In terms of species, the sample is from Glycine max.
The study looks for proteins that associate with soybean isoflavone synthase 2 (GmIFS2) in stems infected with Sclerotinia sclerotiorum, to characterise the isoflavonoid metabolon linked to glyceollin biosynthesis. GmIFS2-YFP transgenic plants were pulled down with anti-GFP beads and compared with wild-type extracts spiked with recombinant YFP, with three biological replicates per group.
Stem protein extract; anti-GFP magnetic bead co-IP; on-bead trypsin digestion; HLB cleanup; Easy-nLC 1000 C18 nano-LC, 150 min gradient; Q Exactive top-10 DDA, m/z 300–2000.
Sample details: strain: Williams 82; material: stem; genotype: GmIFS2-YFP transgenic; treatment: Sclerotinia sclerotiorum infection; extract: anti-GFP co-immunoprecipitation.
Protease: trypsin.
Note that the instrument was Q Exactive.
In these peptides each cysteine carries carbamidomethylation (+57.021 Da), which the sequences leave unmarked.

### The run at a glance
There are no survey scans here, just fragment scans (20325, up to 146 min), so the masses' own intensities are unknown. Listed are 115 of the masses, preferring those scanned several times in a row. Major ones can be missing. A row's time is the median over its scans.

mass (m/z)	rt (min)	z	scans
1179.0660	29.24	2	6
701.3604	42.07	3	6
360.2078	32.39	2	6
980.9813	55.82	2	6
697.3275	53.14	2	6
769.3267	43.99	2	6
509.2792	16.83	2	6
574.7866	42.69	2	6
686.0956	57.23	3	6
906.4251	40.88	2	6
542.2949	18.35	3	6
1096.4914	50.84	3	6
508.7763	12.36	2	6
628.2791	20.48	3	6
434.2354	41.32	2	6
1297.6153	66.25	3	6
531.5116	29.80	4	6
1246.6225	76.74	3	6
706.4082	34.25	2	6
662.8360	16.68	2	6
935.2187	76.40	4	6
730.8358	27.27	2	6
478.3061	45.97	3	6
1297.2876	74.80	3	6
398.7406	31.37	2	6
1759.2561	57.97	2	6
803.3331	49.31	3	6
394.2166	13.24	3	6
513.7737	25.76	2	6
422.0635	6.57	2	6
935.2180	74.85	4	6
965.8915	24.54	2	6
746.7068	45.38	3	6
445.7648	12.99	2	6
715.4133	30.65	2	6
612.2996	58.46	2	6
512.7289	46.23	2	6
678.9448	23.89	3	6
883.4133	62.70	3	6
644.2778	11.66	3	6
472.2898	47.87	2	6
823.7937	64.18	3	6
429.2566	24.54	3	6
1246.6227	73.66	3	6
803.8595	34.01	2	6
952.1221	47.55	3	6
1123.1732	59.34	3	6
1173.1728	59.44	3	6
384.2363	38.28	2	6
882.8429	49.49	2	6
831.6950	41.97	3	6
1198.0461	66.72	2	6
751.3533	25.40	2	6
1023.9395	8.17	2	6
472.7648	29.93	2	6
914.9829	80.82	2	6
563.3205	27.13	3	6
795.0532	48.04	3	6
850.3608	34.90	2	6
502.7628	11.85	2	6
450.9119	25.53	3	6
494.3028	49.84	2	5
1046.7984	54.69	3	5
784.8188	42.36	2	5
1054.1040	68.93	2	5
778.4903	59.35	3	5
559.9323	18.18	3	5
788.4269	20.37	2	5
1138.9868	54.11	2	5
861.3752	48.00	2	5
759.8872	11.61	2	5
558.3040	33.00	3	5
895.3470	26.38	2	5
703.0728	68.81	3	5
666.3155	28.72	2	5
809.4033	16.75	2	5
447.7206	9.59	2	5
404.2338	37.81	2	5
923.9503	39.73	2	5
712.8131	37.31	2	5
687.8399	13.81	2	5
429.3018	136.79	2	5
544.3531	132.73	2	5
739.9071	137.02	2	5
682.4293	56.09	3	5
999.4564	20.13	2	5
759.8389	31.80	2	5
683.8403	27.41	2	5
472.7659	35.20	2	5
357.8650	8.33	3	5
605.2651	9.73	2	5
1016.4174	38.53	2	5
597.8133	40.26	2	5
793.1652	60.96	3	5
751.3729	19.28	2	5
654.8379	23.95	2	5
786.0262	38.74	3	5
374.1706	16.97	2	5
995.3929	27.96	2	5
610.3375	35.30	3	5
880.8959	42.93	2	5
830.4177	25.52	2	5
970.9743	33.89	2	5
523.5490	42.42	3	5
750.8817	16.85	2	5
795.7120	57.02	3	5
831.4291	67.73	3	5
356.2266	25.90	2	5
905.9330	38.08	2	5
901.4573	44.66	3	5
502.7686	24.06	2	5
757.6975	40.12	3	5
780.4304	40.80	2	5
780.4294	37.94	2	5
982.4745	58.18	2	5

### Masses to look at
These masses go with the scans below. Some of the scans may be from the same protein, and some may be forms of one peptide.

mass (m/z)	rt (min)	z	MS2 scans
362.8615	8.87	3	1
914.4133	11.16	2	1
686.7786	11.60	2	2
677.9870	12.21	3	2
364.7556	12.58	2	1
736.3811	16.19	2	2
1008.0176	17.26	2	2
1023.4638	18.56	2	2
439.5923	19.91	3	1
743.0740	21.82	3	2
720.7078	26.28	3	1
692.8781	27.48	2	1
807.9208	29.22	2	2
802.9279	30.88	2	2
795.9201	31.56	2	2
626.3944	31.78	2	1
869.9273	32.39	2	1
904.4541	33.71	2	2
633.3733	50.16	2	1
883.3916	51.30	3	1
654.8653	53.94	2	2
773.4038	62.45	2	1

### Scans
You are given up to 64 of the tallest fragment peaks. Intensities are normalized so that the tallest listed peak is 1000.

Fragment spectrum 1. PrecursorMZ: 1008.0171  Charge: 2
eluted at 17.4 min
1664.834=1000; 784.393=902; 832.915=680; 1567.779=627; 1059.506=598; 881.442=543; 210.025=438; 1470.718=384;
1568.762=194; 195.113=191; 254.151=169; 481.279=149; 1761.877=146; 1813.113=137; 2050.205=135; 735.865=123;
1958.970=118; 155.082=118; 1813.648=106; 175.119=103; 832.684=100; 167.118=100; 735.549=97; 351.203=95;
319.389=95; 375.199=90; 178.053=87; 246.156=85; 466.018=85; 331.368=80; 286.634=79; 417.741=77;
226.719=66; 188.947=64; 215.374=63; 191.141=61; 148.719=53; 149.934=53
Proposed sequence: VGPPPPPSGGLPGTLNSDEAR
ID confidence: 0.90
Fragment annotation: 1664.83 y17; 784.39 y16(2+); 832.92 y17(2+); 1567.78 y16; 1059.51 y10; 881.44 y18(2+); 1470.72 y15; 195.11 int(PP); 254.15 b3; 1761.88 y18; 735.87 y15(2+); 155.08 int(GP); 175.12 y1; 167.12 int(PP-CO); 351.20 b4; 375.20 y3; 246.16 y2

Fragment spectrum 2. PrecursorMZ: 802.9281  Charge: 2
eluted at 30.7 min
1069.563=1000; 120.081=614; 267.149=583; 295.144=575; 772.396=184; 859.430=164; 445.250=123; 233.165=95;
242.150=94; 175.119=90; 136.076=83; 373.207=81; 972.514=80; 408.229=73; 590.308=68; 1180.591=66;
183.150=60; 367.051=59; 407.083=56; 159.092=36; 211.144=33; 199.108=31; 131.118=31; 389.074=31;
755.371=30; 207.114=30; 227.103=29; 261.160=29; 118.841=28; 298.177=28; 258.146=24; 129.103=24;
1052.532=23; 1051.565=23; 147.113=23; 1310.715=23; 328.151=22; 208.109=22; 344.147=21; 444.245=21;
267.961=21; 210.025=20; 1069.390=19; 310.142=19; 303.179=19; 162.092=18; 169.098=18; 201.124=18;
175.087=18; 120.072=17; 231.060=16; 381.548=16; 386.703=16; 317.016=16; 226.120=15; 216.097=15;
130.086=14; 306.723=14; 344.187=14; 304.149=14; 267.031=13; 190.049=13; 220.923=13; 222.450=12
Proposed sequence: FFLQPLSPTEAAQR
ID confidence: 0.99
Fragment annotation: 1069.56 y10; 120.08 imm. F; 267.15 a2; 295.14 b2; 772.40 y7; 859.43 y8; 445.25 y4; 233.17 int(FL-CO); 242.15 int(LQ); 175.12 y1; 972.51 y9; 408.23 b3; 590.31 y11-H2O(2+); 1180.59 y11-NH3; 183.15 int(PL-CO); 211.14 int(PL); 199.11 int(PT); 755.37 y7-NH3; 261.16 int(FL); 298.18 int(PLS); 1052.53 y10-NH3; 1051.57 y10-H2O; 1310.72 y12; 328.15 int(PTE); 310.14 int(PTE-H2O); 303.18 y2; 201.12 int(LS); 386.70 y7(2+); 226.12 int(QP)

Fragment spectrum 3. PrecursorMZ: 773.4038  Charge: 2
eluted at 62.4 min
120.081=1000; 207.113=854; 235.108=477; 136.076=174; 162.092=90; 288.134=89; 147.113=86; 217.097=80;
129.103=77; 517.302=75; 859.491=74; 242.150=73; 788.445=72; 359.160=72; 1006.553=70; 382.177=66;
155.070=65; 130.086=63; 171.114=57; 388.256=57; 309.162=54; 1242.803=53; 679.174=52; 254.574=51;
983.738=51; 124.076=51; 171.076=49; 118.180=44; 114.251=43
Proposed sequence: SFFSAFAGLTEQIK
ID confidence: 0.99
Fragment annotation: 120.08 imm. F; 207.11 a2; 235.11 b2; 147.11 y1; 217.10 b2-H2O; 129.10 y1-H2O; 517.30 y4; 859.49 y8; 242.15 int(QI); 788.45 y7; 1006.55 y9; 382.18 b3; 130.09 y1-NH3; 171.11 int(GL); 388.26 y3

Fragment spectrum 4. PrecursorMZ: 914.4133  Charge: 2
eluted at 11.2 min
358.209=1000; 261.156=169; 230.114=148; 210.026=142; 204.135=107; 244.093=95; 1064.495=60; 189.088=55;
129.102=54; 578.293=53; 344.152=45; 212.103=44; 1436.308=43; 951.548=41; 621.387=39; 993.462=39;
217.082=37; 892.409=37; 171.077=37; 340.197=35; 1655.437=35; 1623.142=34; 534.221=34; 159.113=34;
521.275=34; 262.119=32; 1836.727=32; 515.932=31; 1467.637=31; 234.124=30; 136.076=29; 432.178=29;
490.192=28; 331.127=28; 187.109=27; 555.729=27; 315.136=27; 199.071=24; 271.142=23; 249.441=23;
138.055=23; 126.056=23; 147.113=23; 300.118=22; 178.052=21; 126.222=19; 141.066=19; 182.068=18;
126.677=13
Proposed sequence: TSENFANATGEQGYPGGK
ID confidence: 0.99
Fragment annotation: 358.21 y4; 261.16 y3; 230.11 int(ATG); 204.14 y2; 244.09 int(EN); 1064.50 y11; 189.09 b2; 129.10 y1-H2O; 578.29 y6; 212.10 int(PGG); 993.46 y10; 217.08 int(SE); 892.41 y9; 171.08 b2-H2O; 340.20 y4-H2O; 521.28 y5; 262.12 int(NF); 234.12 int(NF-CO); 136.08 imm. Y; 432.18 b4; 331.13 int(SEN); 187.11 y2-NH3; 199.07 int(SE-H2O); 147.11 y1; 300.12 b3-H2O

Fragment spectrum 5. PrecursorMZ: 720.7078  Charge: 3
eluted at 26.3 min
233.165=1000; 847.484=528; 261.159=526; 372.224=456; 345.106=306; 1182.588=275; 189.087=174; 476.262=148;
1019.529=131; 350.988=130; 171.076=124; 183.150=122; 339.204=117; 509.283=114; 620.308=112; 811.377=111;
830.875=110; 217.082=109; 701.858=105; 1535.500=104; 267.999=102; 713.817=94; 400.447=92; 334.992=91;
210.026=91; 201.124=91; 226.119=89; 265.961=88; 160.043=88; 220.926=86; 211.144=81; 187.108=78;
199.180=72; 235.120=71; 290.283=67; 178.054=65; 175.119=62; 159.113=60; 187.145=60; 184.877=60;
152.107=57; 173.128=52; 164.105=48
Proposed sequence: FLLTSTSEVYGDPLQHPQK
ID confidence: 0.90
Fragment annotation: 233.17 a2; 847.48 y7; 261.16 b2; 372.22 y3; 1182.59 y10; 189.09 int(TS); 476.26 int(PLQH); 1019.53 y9; 171.08 int(TS-H2O); 183.15 int(PL-CO); 339.20 int(PLQ); 509.28 y4; 217.08 int(SE); 226.12 int(PQ); 211.14 int(PL); 235.12 int(HP)

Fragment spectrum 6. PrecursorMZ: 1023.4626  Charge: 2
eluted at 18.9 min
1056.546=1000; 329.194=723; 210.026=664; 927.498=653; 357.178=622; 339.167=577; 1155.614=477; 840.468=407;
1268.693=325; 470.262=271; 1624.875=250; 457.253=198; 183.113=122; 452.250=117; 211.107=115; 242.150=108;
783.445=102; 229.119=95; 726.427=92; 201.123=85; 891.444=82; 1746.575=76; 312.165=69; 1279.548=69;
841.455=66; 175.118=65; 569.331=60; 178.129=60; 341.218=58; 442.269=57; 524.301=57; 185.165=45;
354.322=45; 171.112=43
Proposed sequence: unknown

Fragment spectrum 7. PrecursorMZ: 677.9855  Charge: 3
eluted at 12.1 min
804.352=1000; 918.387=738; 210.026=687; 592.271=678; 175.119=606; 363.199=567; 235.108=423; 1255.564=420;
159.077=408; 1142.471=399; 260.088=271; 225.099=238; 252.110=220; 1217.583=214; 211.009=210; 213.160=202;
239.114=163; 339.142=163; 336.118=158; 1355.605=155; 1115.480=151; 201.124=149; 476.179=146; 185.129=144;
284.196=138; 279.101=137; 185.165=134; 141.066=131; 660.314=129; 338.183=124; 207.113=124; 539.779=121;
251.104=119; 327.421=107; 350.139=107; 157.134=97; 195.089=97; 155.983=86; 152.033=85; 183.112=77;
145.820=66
Proposed sequence: ASGDYAIVISHNPDNDTSR
ID confidence: 0.90
Fragment annotation: 804.35 y7; 918.39 y8; 592.27 y5; 175.12 y1; 363.20 y3; 235.11 int(YA); 1255.56 y11; 159.08 b2; 1142.47 y10; 260.09 int(SGD); 225.10 int(SH); 252.11 int(HN); 213.16 int(IV); 339.14 int(SHN); 336.12 int(GDY); 201.12 int(IS); 476.18 b5-H2O; 185.13 int(AI); 284.20 int(AIV); 185.17 int(IV-CO); 141.07 b2-H2O; 338.18 int(ISH); 207.11 int(YA-CO); 157.13 int(AI-CO); 183.11 int(IS-H2O)

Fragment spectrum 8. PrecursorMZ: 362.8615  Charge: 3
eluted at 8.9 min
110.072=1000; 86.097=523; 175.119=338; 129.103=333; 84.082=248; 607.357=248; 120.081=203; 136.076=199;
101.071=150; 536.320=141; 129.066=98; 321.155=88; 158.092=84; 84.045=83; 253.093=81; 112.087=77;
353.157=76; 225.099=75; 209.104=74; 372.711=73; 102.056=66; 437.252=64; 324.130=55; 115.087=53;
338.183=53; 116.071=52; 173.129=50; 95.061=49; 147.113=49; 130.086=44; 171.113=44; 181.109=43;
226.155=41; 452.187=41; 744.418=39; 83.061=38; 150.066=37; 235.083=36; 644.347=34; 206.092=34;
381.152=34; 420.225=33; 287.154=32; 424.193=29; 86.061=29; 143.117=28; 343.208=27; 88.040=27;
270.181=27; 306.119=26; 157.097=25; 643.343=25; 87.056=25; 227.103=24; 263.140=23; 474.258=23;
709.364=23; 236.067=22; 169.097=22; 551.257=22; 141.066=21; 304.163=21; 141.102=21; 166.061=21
Proposed sequence: VGADHAVVYR
ID confidence: 0.99
Fragment annotation: 110.07 imm. H; 175.12 y1; 129.10 a2; 607.36 y5; 136.08 imm. Y; 101.07 int(GA-CO); 536.32 y4; 129.07 int(GA); 321.16 y2-NH3; 158.09 y1-NH3; 253.09 int(DH); 112.09 imm. R-NH3; 225.10 int(DH-CO); 209.10 int(HA); 372.71 y6(2+); 437.25 y3; 324.13 int(ADH); 338.18 y2; 171.11 int(AV); 181.11 int(HA-CO); 744.42 y6; 381.15 int(GADH); 420.23 y3-NH3; 287.15 y7(3+); 143.12 int(AV-CO); 88.04 imm. D; 270.18 int(AVV); 157.10 b2; 263.14 int(VY); 551.26 b6

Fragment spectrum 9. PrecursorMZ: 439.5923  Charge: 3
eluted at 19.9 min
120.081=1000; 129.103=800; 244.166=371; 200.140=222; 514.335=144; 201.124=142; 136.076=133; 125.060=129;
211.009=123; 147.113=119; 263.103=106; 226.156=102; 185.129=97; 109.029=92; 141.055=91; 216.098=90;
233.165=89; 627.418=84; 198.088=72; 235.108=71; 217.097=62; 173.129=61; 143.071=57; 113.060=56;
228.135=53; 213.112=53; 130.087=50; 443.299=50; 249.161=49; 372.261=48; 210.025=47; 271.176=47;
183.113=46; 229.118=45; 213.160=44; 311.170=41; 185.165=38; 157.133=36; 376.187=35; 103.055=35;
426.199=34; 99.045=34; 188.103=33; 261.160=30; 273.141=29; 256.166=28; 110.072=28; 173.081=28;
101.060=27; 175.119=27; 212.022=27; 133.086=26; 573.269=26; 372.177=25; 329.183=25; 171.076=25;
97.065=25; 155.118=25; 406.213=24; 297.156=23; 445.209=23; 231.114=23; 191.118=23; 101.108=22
Proposed sequence: FDLNTVIAAKPK
ID confidence: 0.99
Fragment annotation: 120.08 imm. F; 129.10 y1-H2O; 244.17 y2; 514.34 y5; 147.11 y1; 263.10 b2; 226.16 y2-H2O; 627.42 y6; 235.11 a2; 130.09 y1-NH3; 443.30 y4; 249.16 y5-NH3(2+); 372.26 y3; 271.18 int(AAK); 311.17 int(LNT-H2O); 376.19 b3; 256.17 int(IAA); 573.27 b5-H2O; 329.18 int(LNT); 101.11 imm. K

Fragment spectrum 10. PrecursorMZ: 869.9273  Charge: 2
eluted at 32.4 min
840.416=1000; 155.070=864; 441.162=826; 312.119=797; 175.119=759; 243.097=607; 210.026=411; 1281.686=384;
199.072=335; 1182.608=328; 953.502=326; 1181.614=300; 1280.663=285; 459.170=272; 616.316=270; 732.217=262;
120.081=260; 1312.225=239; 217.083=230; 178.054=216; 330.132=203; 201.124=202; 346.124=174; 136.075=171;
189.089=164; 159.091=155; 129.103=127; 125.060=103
Proposed sequence: [Acetyl]-AESEVEVIHSWSAPR
ID confidence: 0.99
Fragment annotation: 840.42 y7; 441.16 b4-H2O; 312.12 b3-H2O; 175.12 y1; 243.10 b2; 199.07 int(ES-H2O); 1182.61 y10 iso1; 953.50 y8; 1181.61 y10; 1280.66 y11; 459.17 b4; 616.32 y5; 217.08 int(ES); 330.13 b3; 346.12 int(ESE); 189.09 int(ES-CO); 159.09 imm. W

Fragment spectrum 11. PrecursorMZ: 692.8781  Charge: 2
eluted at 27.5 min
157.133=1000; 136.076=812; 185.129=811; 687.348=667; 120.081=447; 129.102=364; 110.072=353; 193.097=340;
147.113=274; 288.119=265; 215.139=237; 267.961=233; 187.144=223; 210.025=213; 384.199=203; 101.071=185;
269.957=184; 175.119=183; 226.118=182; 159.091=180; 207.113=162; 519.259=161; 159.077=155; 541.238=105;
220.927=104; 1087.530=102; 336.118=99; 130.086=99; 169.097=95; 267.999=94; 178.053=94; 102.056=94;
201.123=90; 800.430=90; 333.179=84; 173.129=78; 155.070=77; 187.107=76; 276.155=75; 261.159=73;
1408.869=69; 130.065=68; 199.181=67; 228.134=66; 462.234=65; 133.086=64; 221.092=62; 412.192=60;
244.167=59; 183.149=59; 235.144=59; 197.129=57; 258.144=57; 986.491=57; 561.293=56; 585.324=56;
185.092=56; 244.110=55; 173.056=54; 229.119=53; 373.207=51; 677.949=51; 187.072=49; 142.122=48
Proposed sequence: AIITGELPAGWEK
ID confidence: 0.99
Fragment annotation: 157.13 a2; 185.13 b2; 687.35 y6; 129.10 y1-H2O; 147.11 y1; 288.12 int(TGE); 226.12 int(PAG); 159.09 imm. W; 519.26 y4; 541.24 int(PAGWE); 1087.53 y10; 130.09 y1-NH3; 102.06 imm. E; 800.43 y7; 276.16 y2; 462.23 y3; 258.14 y2-H2O; 986.49 y9; 585.32 b6

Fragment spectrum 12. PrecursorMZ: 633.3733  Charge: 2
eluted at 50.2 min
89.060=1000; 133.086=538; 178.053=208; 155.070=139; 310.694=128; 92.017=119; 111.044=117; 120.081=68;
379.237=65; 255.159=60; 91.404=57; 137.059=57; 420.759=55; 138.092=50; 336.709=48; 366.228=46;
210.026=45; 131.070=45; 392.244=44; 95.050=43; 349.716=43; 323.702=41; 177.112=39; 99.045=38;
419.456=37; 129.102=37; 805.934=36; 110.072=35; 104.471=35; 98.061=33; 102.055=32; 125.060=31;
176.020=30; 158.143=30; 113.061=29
Proposed sequence: no reliable match

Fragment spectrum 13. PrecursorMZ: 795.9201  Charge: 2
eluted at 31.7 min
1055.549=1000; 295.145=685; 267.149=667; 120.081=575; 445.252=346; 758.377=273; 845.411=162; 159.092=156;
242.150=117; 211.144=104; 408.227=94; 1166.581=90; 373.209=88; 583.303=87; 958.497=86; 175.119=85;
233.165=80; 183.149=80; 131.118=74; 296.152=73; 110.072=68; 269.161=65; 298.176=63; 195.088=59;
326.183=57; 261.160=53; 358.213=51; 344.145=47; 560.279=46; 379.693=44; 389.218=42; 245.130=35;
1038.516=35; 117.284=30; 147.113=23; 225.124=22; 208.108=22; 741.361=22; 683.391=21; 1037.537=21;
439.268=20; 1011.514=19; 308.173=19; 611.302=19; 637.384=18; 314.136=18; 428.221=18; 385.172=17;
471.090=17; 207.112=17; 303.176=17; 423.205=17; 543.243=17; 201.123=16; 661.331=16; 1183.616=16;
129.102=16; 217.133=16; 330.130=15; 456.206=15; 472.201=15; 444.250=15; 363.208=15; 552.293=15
Proposed sequence: FFLQPLSPTDAAQR
ID confidence: 0.99
Fragment annotation: 1055.55 y10; 295.15 b2; 267.15 a2; 120.08 imm. F; 445.25 y4; 758.38 y7; 845.41 y8; 242.15 int(LQ); 211.14 int(PL); 408.23 b3; 1166.58 y11-NH3; 583.30 y11-H2O(2+); 958.50 y9; 175.12 y1; 233.17 int(FL-CO); 183.15 int(PL-CO); 298.18 int(PLS); 261.16 int(FL); 560.28 y5; 379.69 y7(2+); 389.22 int(FLQ); 1038.52 y10-NH3; 1037.54 y10-H2O; 611.30 int(PLSPTD); 314.14 int(PTD); 428.22 y4-NH3; 385.17 int(PTDA); 303.18 y2; 423.21 y8(2+); 201.12 int(LS); 661.33 y6; 1183.62 y11; 456.21 int(PTDAA)

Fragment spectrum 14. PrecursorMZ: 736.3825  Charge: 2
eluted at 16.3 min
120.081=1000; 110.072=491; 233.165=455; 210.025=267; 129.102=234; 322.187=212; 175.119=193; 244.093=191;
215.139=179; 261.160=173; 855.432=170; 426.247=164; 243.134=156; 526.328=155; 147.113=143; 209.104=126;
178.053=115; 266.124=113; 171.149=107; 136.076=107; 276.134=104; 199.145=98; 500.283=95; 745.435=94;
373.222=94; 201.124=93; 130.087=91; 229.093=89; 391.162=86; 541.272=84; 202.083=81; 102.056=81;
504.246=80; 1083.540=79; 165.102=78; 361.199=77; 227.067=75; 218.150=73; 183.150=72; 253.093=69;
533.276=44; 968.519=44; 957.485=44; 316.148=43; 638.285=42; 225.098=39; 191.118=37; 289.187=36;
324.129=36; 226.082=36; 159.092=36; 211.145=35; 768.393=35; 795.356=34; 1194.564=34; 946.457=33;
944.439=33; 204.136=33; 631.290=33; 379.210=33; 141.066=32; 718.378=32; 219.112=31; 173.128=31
Proposed sequence: LFQDISNLDHAAK
ID confidence: 0.99
Fragment annotation: 120.08 imm. F; 110.07 imm. H; 233.17 a2; 129.10 y1-H2O; 244.09 int(QD); 261.16 b2; 855.43 y8; 426.25 y4; 147.11 y1; 209.10 int(HA); 276.13 int(FQ); 201.12 y2-NH3; 130.09 y1-NH3; 391.16 int(FQD); 541.27 y5; 202.08 int(SN); 504.25 b4; 1083.54 y10; 218.15 y2; 253.09 int(DH); 968.52 y9; 316.15 int(DIS); 225.10 int(DH-CO); 289.19 y3; 324.13 int(DHA); 768.39 y7

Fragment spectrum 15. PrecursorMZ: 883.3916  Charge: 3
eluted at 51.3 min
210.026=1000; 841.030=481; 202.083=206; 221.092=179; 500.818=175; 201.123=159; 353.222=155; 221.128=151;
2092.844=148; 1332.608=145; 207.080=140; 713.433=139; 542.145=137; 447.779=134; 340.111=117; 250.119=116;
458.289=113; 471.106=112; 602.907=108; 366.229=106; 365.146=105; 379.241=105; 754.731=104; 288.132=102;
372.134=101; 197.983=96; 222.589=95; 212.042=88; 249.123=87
Proposed sequence: none found

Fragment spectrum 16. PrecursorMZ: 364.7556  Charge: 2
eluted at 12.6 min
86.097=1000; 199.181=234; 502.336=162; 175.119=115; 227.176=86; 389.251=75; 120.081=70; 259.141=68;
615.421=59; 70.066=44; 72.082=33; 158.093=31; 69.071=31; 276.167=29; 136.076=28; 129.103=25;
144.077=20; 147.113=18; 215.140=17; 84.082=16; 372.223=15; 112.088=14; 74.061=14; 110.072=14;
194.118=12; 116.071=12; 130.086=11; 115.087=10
Proposed sequence: ILIGGKK
ID confidence: 0.80
Fragment annotation: 86.10 imm. L/I; 199.18 a2; 502.34 y5; 227.18 b2; 389.25 y4; 615.42 y6; 129.10 y1-H2O; 147.11 y1; 84.08 imm. K-NH3; 372.22 y4-NH3; 130.09 y1-NH3

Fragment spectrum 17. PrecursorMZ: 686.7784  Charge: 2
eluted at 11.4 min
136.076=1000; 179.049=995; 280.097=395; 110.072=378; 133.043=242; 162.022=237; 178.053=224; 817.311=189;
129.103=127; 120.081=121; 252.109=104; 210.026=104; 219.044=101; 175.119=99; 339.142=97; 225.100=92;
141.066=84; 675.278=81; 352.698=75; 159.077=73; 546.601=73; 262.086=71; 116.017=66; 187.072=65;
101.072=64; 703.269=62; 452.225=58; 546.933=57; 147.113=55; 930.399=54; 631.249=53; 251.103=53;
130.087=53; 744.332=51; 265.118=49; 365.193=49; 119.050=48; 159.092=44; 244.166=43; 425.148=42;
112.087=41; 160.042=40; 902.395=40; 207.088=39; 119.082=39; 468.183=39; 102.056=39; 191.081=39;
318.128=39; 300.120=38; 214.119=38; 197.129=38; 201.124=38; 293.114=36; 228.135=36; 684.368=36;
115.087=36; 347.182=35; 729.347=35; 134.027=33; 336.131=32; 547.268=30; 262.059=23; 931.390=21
Proposed sequence: ADYESHNLYTC
ID confidence: 0.99
Fragment annotation: 136.08 imm. Y; 179.05 y1; 280.10 y2; 110.07 imm. H; 133.04 imm. C(cam); 817.31 b7; 252.11 int(HN); 339.14 int(SHN); 225.10 int(SH); 675.28 a6; 159.08 a2; 262.09 y2-H2O; 187.07 b2; 703.27 b6; 452.23 int(SHNL); 930.40 b8; 265.12 int(YT); 365.19 int(HNL); 425.15 y3-H2O; 207.09 int(SH-H2O); 468.18 int(ESHN); 102.06 imm. E; 293.11 int(YE); 228.14 int(NL)

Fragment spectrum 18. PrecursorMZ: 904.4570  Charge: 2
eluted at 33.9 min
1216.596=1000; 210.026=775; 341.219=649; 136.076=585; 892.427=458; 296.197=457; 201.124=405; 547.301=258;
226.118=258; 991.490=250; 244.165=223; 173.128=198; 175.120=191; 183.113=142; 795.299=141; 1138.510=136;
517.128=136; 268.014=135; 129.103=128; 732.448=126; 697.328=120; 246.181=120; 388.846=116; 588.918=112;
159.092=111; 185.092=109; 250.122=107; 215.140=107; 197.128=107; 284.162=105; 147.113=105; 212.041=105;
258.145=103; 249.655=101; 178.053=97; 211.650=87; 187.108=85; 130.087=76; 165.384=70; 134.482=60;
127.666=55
Proposed sequence: LSIYDPQVTEDQIMR
ID confidence: 0.85
Fragment annotation: 1216.60 y10; 136.08 imm. Y; 892.43 y7; 296.20 b3-H2O; 201.12 b2; 547.30 y4; 226.12 int(PQ); 991.49 y8; 173.13 a2; 175.12 y1; 183.11 b2-H2O

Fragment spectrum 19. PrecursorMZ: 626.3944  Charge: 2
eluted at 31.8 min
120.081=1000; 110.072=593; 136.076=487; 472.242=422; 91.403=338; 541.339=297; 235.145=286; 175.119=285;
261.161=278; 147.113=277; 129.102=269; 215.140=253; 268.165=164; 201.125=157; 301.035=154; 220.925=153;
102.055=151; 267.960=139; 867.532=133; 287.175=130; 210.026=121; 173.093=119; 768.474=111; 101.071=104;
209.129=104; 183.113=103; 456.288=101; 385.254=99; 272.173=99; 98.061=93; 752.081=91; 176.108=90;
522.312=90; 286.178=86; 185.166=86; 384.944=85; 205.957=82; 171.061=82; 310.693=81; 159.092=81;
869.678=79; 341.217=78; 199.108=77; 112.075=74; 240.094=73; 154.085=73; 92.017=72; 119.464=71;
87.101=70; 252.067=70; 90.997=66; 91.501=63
Proposed sequence: ATLVVGNVLPIR
ID confidence: 0.45
Alternatives: ATLVVGNVLPLR [0.45]
The I/L forms fit the peaks equally well.
Fragment annotation for the leading candidate: 541.34 b6; 175.12 y1; 268.17 b3-H2O; 867.53 b9; 173.09 b2; 768.47 y7; 385.25 y3; 286.18 b3

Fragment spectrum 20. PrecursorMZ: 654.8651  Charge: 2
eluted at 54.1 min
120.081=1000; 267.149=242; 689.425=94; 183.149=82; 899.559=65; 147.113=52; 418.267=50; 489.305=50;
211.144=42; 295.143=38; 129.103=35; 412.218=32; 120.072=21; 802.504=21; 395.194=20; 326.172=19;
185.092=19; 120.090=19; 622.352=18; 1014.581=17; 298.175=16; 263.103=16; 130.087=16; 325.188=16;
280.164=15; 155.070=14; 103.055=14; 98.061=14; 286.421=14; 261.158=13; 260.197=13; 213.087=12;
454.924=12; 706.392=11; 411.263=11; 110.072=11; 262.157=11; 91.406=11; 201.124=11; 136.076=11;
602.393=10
Proposed sequence: FFDPLSLAGTIK
ID confidence: 0.99
Fragment annotation: 120.08 imm. F; 267.15 a2; 689.43 y7; 183.15 int(PL-CO); 899.56 y9; 147.11 y1; 418.27 y4; 489.31 y5; 211.14 int(PL); 295.14 b2; 129.10 y1-H2O; 802.50 y8; 326.17 int(DPL); 185.09 int(DP-CO); 1014.58 y10; 298.18 int(PLS); 263.10 int(FD); 130.09 y1-NH3; 280.16 int(PLS-H2O); 260.20 y2; 213.09 int(DP); 411.26 int(PLSL); 201.12 int(LS); 602.39 y6

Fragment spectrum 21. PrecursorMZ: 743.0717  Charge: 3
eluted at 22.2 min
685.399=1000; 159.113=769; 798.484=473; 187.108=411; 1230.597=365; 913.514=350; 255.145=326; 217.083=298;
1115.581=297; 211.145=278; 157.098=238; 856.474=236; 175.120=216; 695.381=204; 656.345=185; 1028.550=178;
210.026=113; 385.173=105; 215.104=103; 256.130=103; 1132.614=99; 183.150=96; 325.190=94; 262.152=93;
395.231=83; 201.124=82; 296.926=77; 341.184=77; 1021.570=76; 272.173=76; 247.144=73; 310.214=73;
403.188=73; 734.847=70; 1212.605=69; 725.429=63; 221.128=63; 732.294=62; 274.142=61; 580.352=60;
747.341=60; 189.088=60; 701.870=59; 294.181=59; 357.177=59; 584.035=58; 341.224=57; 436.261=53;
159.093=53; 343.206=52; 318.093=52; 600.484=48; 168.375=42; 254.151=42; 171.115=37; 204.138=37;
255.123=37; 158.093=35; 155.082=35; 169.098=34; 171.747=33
Proposed sequence: SVSELPIVHRDWLN[Deamidated]GKTFK
ID confidence: 0.98
Fragment annotation: 159.11 a2; 187.11 b2; 856.47 y14(2+); 695.38 y6; 385.17 b4-H2O; 256.13 b3-H2O; 395.23 y3; 310.21 int(PIV); 403.19 b4; 274.14 b3; 580.35 y5; 701.87 y11(2+); 294.18 y2; 159.09 imm. W; 169.10 b2-H2O

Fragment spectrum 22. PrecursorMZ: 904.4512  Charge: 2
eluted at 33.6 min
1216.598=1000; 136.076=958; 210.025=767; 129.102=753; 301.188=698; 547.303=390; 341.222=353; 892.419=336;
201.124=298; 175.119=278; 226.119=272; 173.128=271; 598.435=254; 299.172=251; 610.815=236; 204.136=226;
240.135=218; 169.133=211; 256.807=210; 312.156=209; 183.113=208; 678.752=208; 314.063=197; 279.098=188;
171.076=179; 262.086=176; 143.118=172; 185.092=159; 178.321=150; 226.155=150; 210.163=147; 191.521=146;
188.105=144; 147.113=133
Same precursor as scan 18 and at about the same time. The peaks in common include that scan's b2, y1, y4, y7 and y10.
Proposed sequence: LSIYDPQVTEDQIMR
ID confidence: 0.85
Fragment annotation: 1216.60 y10; 136.08 imm. Y; 547.30 y4; 892.42 y7; 201.12 b2; 175.12 y1; 173.13 a2; 183.11 b2-H2O

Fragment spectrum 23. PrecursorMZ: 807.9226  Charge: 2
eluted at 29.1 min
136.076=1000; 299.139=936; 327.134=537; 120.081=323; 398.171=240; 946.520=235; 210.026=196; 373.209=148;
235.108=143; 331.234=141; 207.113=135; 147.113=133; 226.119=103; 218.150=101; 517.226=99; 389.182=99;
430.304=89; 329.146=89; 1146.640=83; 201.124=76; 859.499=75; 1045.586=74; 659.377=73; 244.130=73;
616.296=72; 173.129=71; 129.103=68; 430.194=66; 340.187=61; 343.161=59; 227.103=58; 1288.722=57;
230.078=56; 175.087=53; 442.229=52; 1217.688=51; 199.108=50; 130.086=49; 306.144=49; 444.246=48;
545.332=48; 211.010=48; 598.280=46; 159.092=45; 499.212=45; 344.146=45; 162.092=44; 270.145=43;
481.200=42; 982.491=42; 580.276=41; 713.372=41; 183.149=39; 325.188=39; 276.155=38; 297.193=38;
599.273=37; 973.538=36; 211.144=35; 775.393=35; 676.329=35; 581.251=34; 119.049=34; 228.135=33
Proposed sequence: YYAATVSSLNDVLAK
ID confidence: 0.99
Fragment annotation: 136.08 imm. Y; 299.14 a2; 327.13 b2; 398.17 b3; 946.52 y9; 235.11 int(YA); 331.23 y3; 207.11 int(YA-CO); 147.11 y1; 226.12 int(AAT-H2O); 218.15 y2; 430.30 y4; 329.15 int(NDV); 1146.64 y11; 201.12 y2-NH3; 859.50 y8; 1045.59 y10; 659.38 y6; 244.13 int(AAT); 129.10 y1-H2O; 430.19 int(SLND); 343.16 int(LND); 1288.72 y13; 230.08 int(ND); 442.23 int(LNDV); 1217.69 y12; 130.09 y1-NH3; 306.14 int(YAA); 545.33 y5; 228.14 int(LN)

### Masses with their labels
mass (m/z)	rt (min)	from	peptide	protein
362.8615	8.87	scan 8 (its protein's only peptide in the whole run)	VGADHAVVYR	Pectinesterase (A0A0R0GDU9) (rests on one peptide)
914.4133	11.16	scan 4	TSENFANATGEQGYPGGK	Chlorophyll a-b binding protein, chloroplastic (I1KUE5)
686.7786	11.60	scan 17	ADYESHNLYTC	-
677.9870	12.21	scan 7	ASGDYAIVISHNPDNDTSR	Uncharacterized protein (I1J8M4)
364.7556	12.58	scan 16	ILIGGKK (uncertain)	-
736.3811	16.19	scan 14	LFQDISNLDHAAK	16 kDa subunit of oxygen evolving system of photosystem II (C6SWP9)
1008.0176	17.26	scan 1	VGPPPPPSGGLPGTLNSDEAR	a variant or close relative of 16 kDa subunit of oxygen evolving system of photosystem II (C6SWP9)
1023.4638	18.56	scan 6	unknown	-
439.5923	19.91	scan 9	FDLNTVIAAKPK	16 kDa subunit of oxygen evolving system of photosystem II (C6SWP9)
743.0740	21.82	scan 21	SVSELPIVHRDWLN[Deamidated]GKTFK	-
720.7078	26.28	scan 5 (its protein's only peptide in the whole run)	FLLTSTSEVYGDPLQHPQK	UDP-glucuronate decarboxylase (I1L7V1) (rests on one peptide)
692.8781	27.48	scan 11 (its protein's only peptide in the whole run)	AIITGELPAGWEK	transketolase (I1LFG4) (rests on one peptide)
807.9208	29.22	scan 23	YYAATVSSLNDVLAK	16 kDa subunit of oxygen evolving system of photosystem II (C6SWP9)
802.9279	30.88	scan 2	FFLQPLSPTEAAQR	a variant or close relative of 16 kDa subunit of oxygen evolving system of photosystem II (C6SWP9)
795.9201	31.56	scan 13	FFLQPLSPTDAAQR	16 kDa subunit of oxygen evolving system of photosystem II (C6SWP9)
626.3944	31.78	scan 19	ATLVVGNVLPIR (I or L uncertain)	Uncharacterized protein (I1J8M4)
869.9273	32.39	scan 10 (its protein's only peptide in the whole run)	[Acetyl]-AESEVEVIHSWSAPR	Branched-chain-amino-acid aminotransferase-like protein 1 (I1JRF2) (rests on one peptide)
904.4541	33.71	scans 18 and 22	LSIYDPQVTEDQIMR	a variant or close relative of UGD1
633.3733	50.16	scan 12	unknown	-
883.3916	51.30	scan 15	unknown	-
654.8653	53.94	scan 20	FFDPLSLAGTIK	Chlorophyll a-b binding protein, chloroplastic (I1KUE5)
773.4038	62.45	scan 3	SFFSAFAGLTEQIK	26S proteasome regulatory subunit RPN7 (A0A0R0JQT3)

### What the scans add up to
- Scans 1, 2, 9, 13, 14 and 23: 6 peptides of 16 kDa subunit of oxygen evolving system of photosystem II (LOC100499794, C6SWP9) or of its close relatives.
- Scans 4 and 20: 2 peptides of Chlorophyll a-b binding protein, chloroplastic (LOC100500118, I1KUE5). These scans cover residues 184-213 of its 261 residues.
- Scans 7 and 19: 2 peptides of Uncharacterized protein (LOC100527838, I1J8M4). These scans cover residues 94-105 and 129-147 of its 261 residues.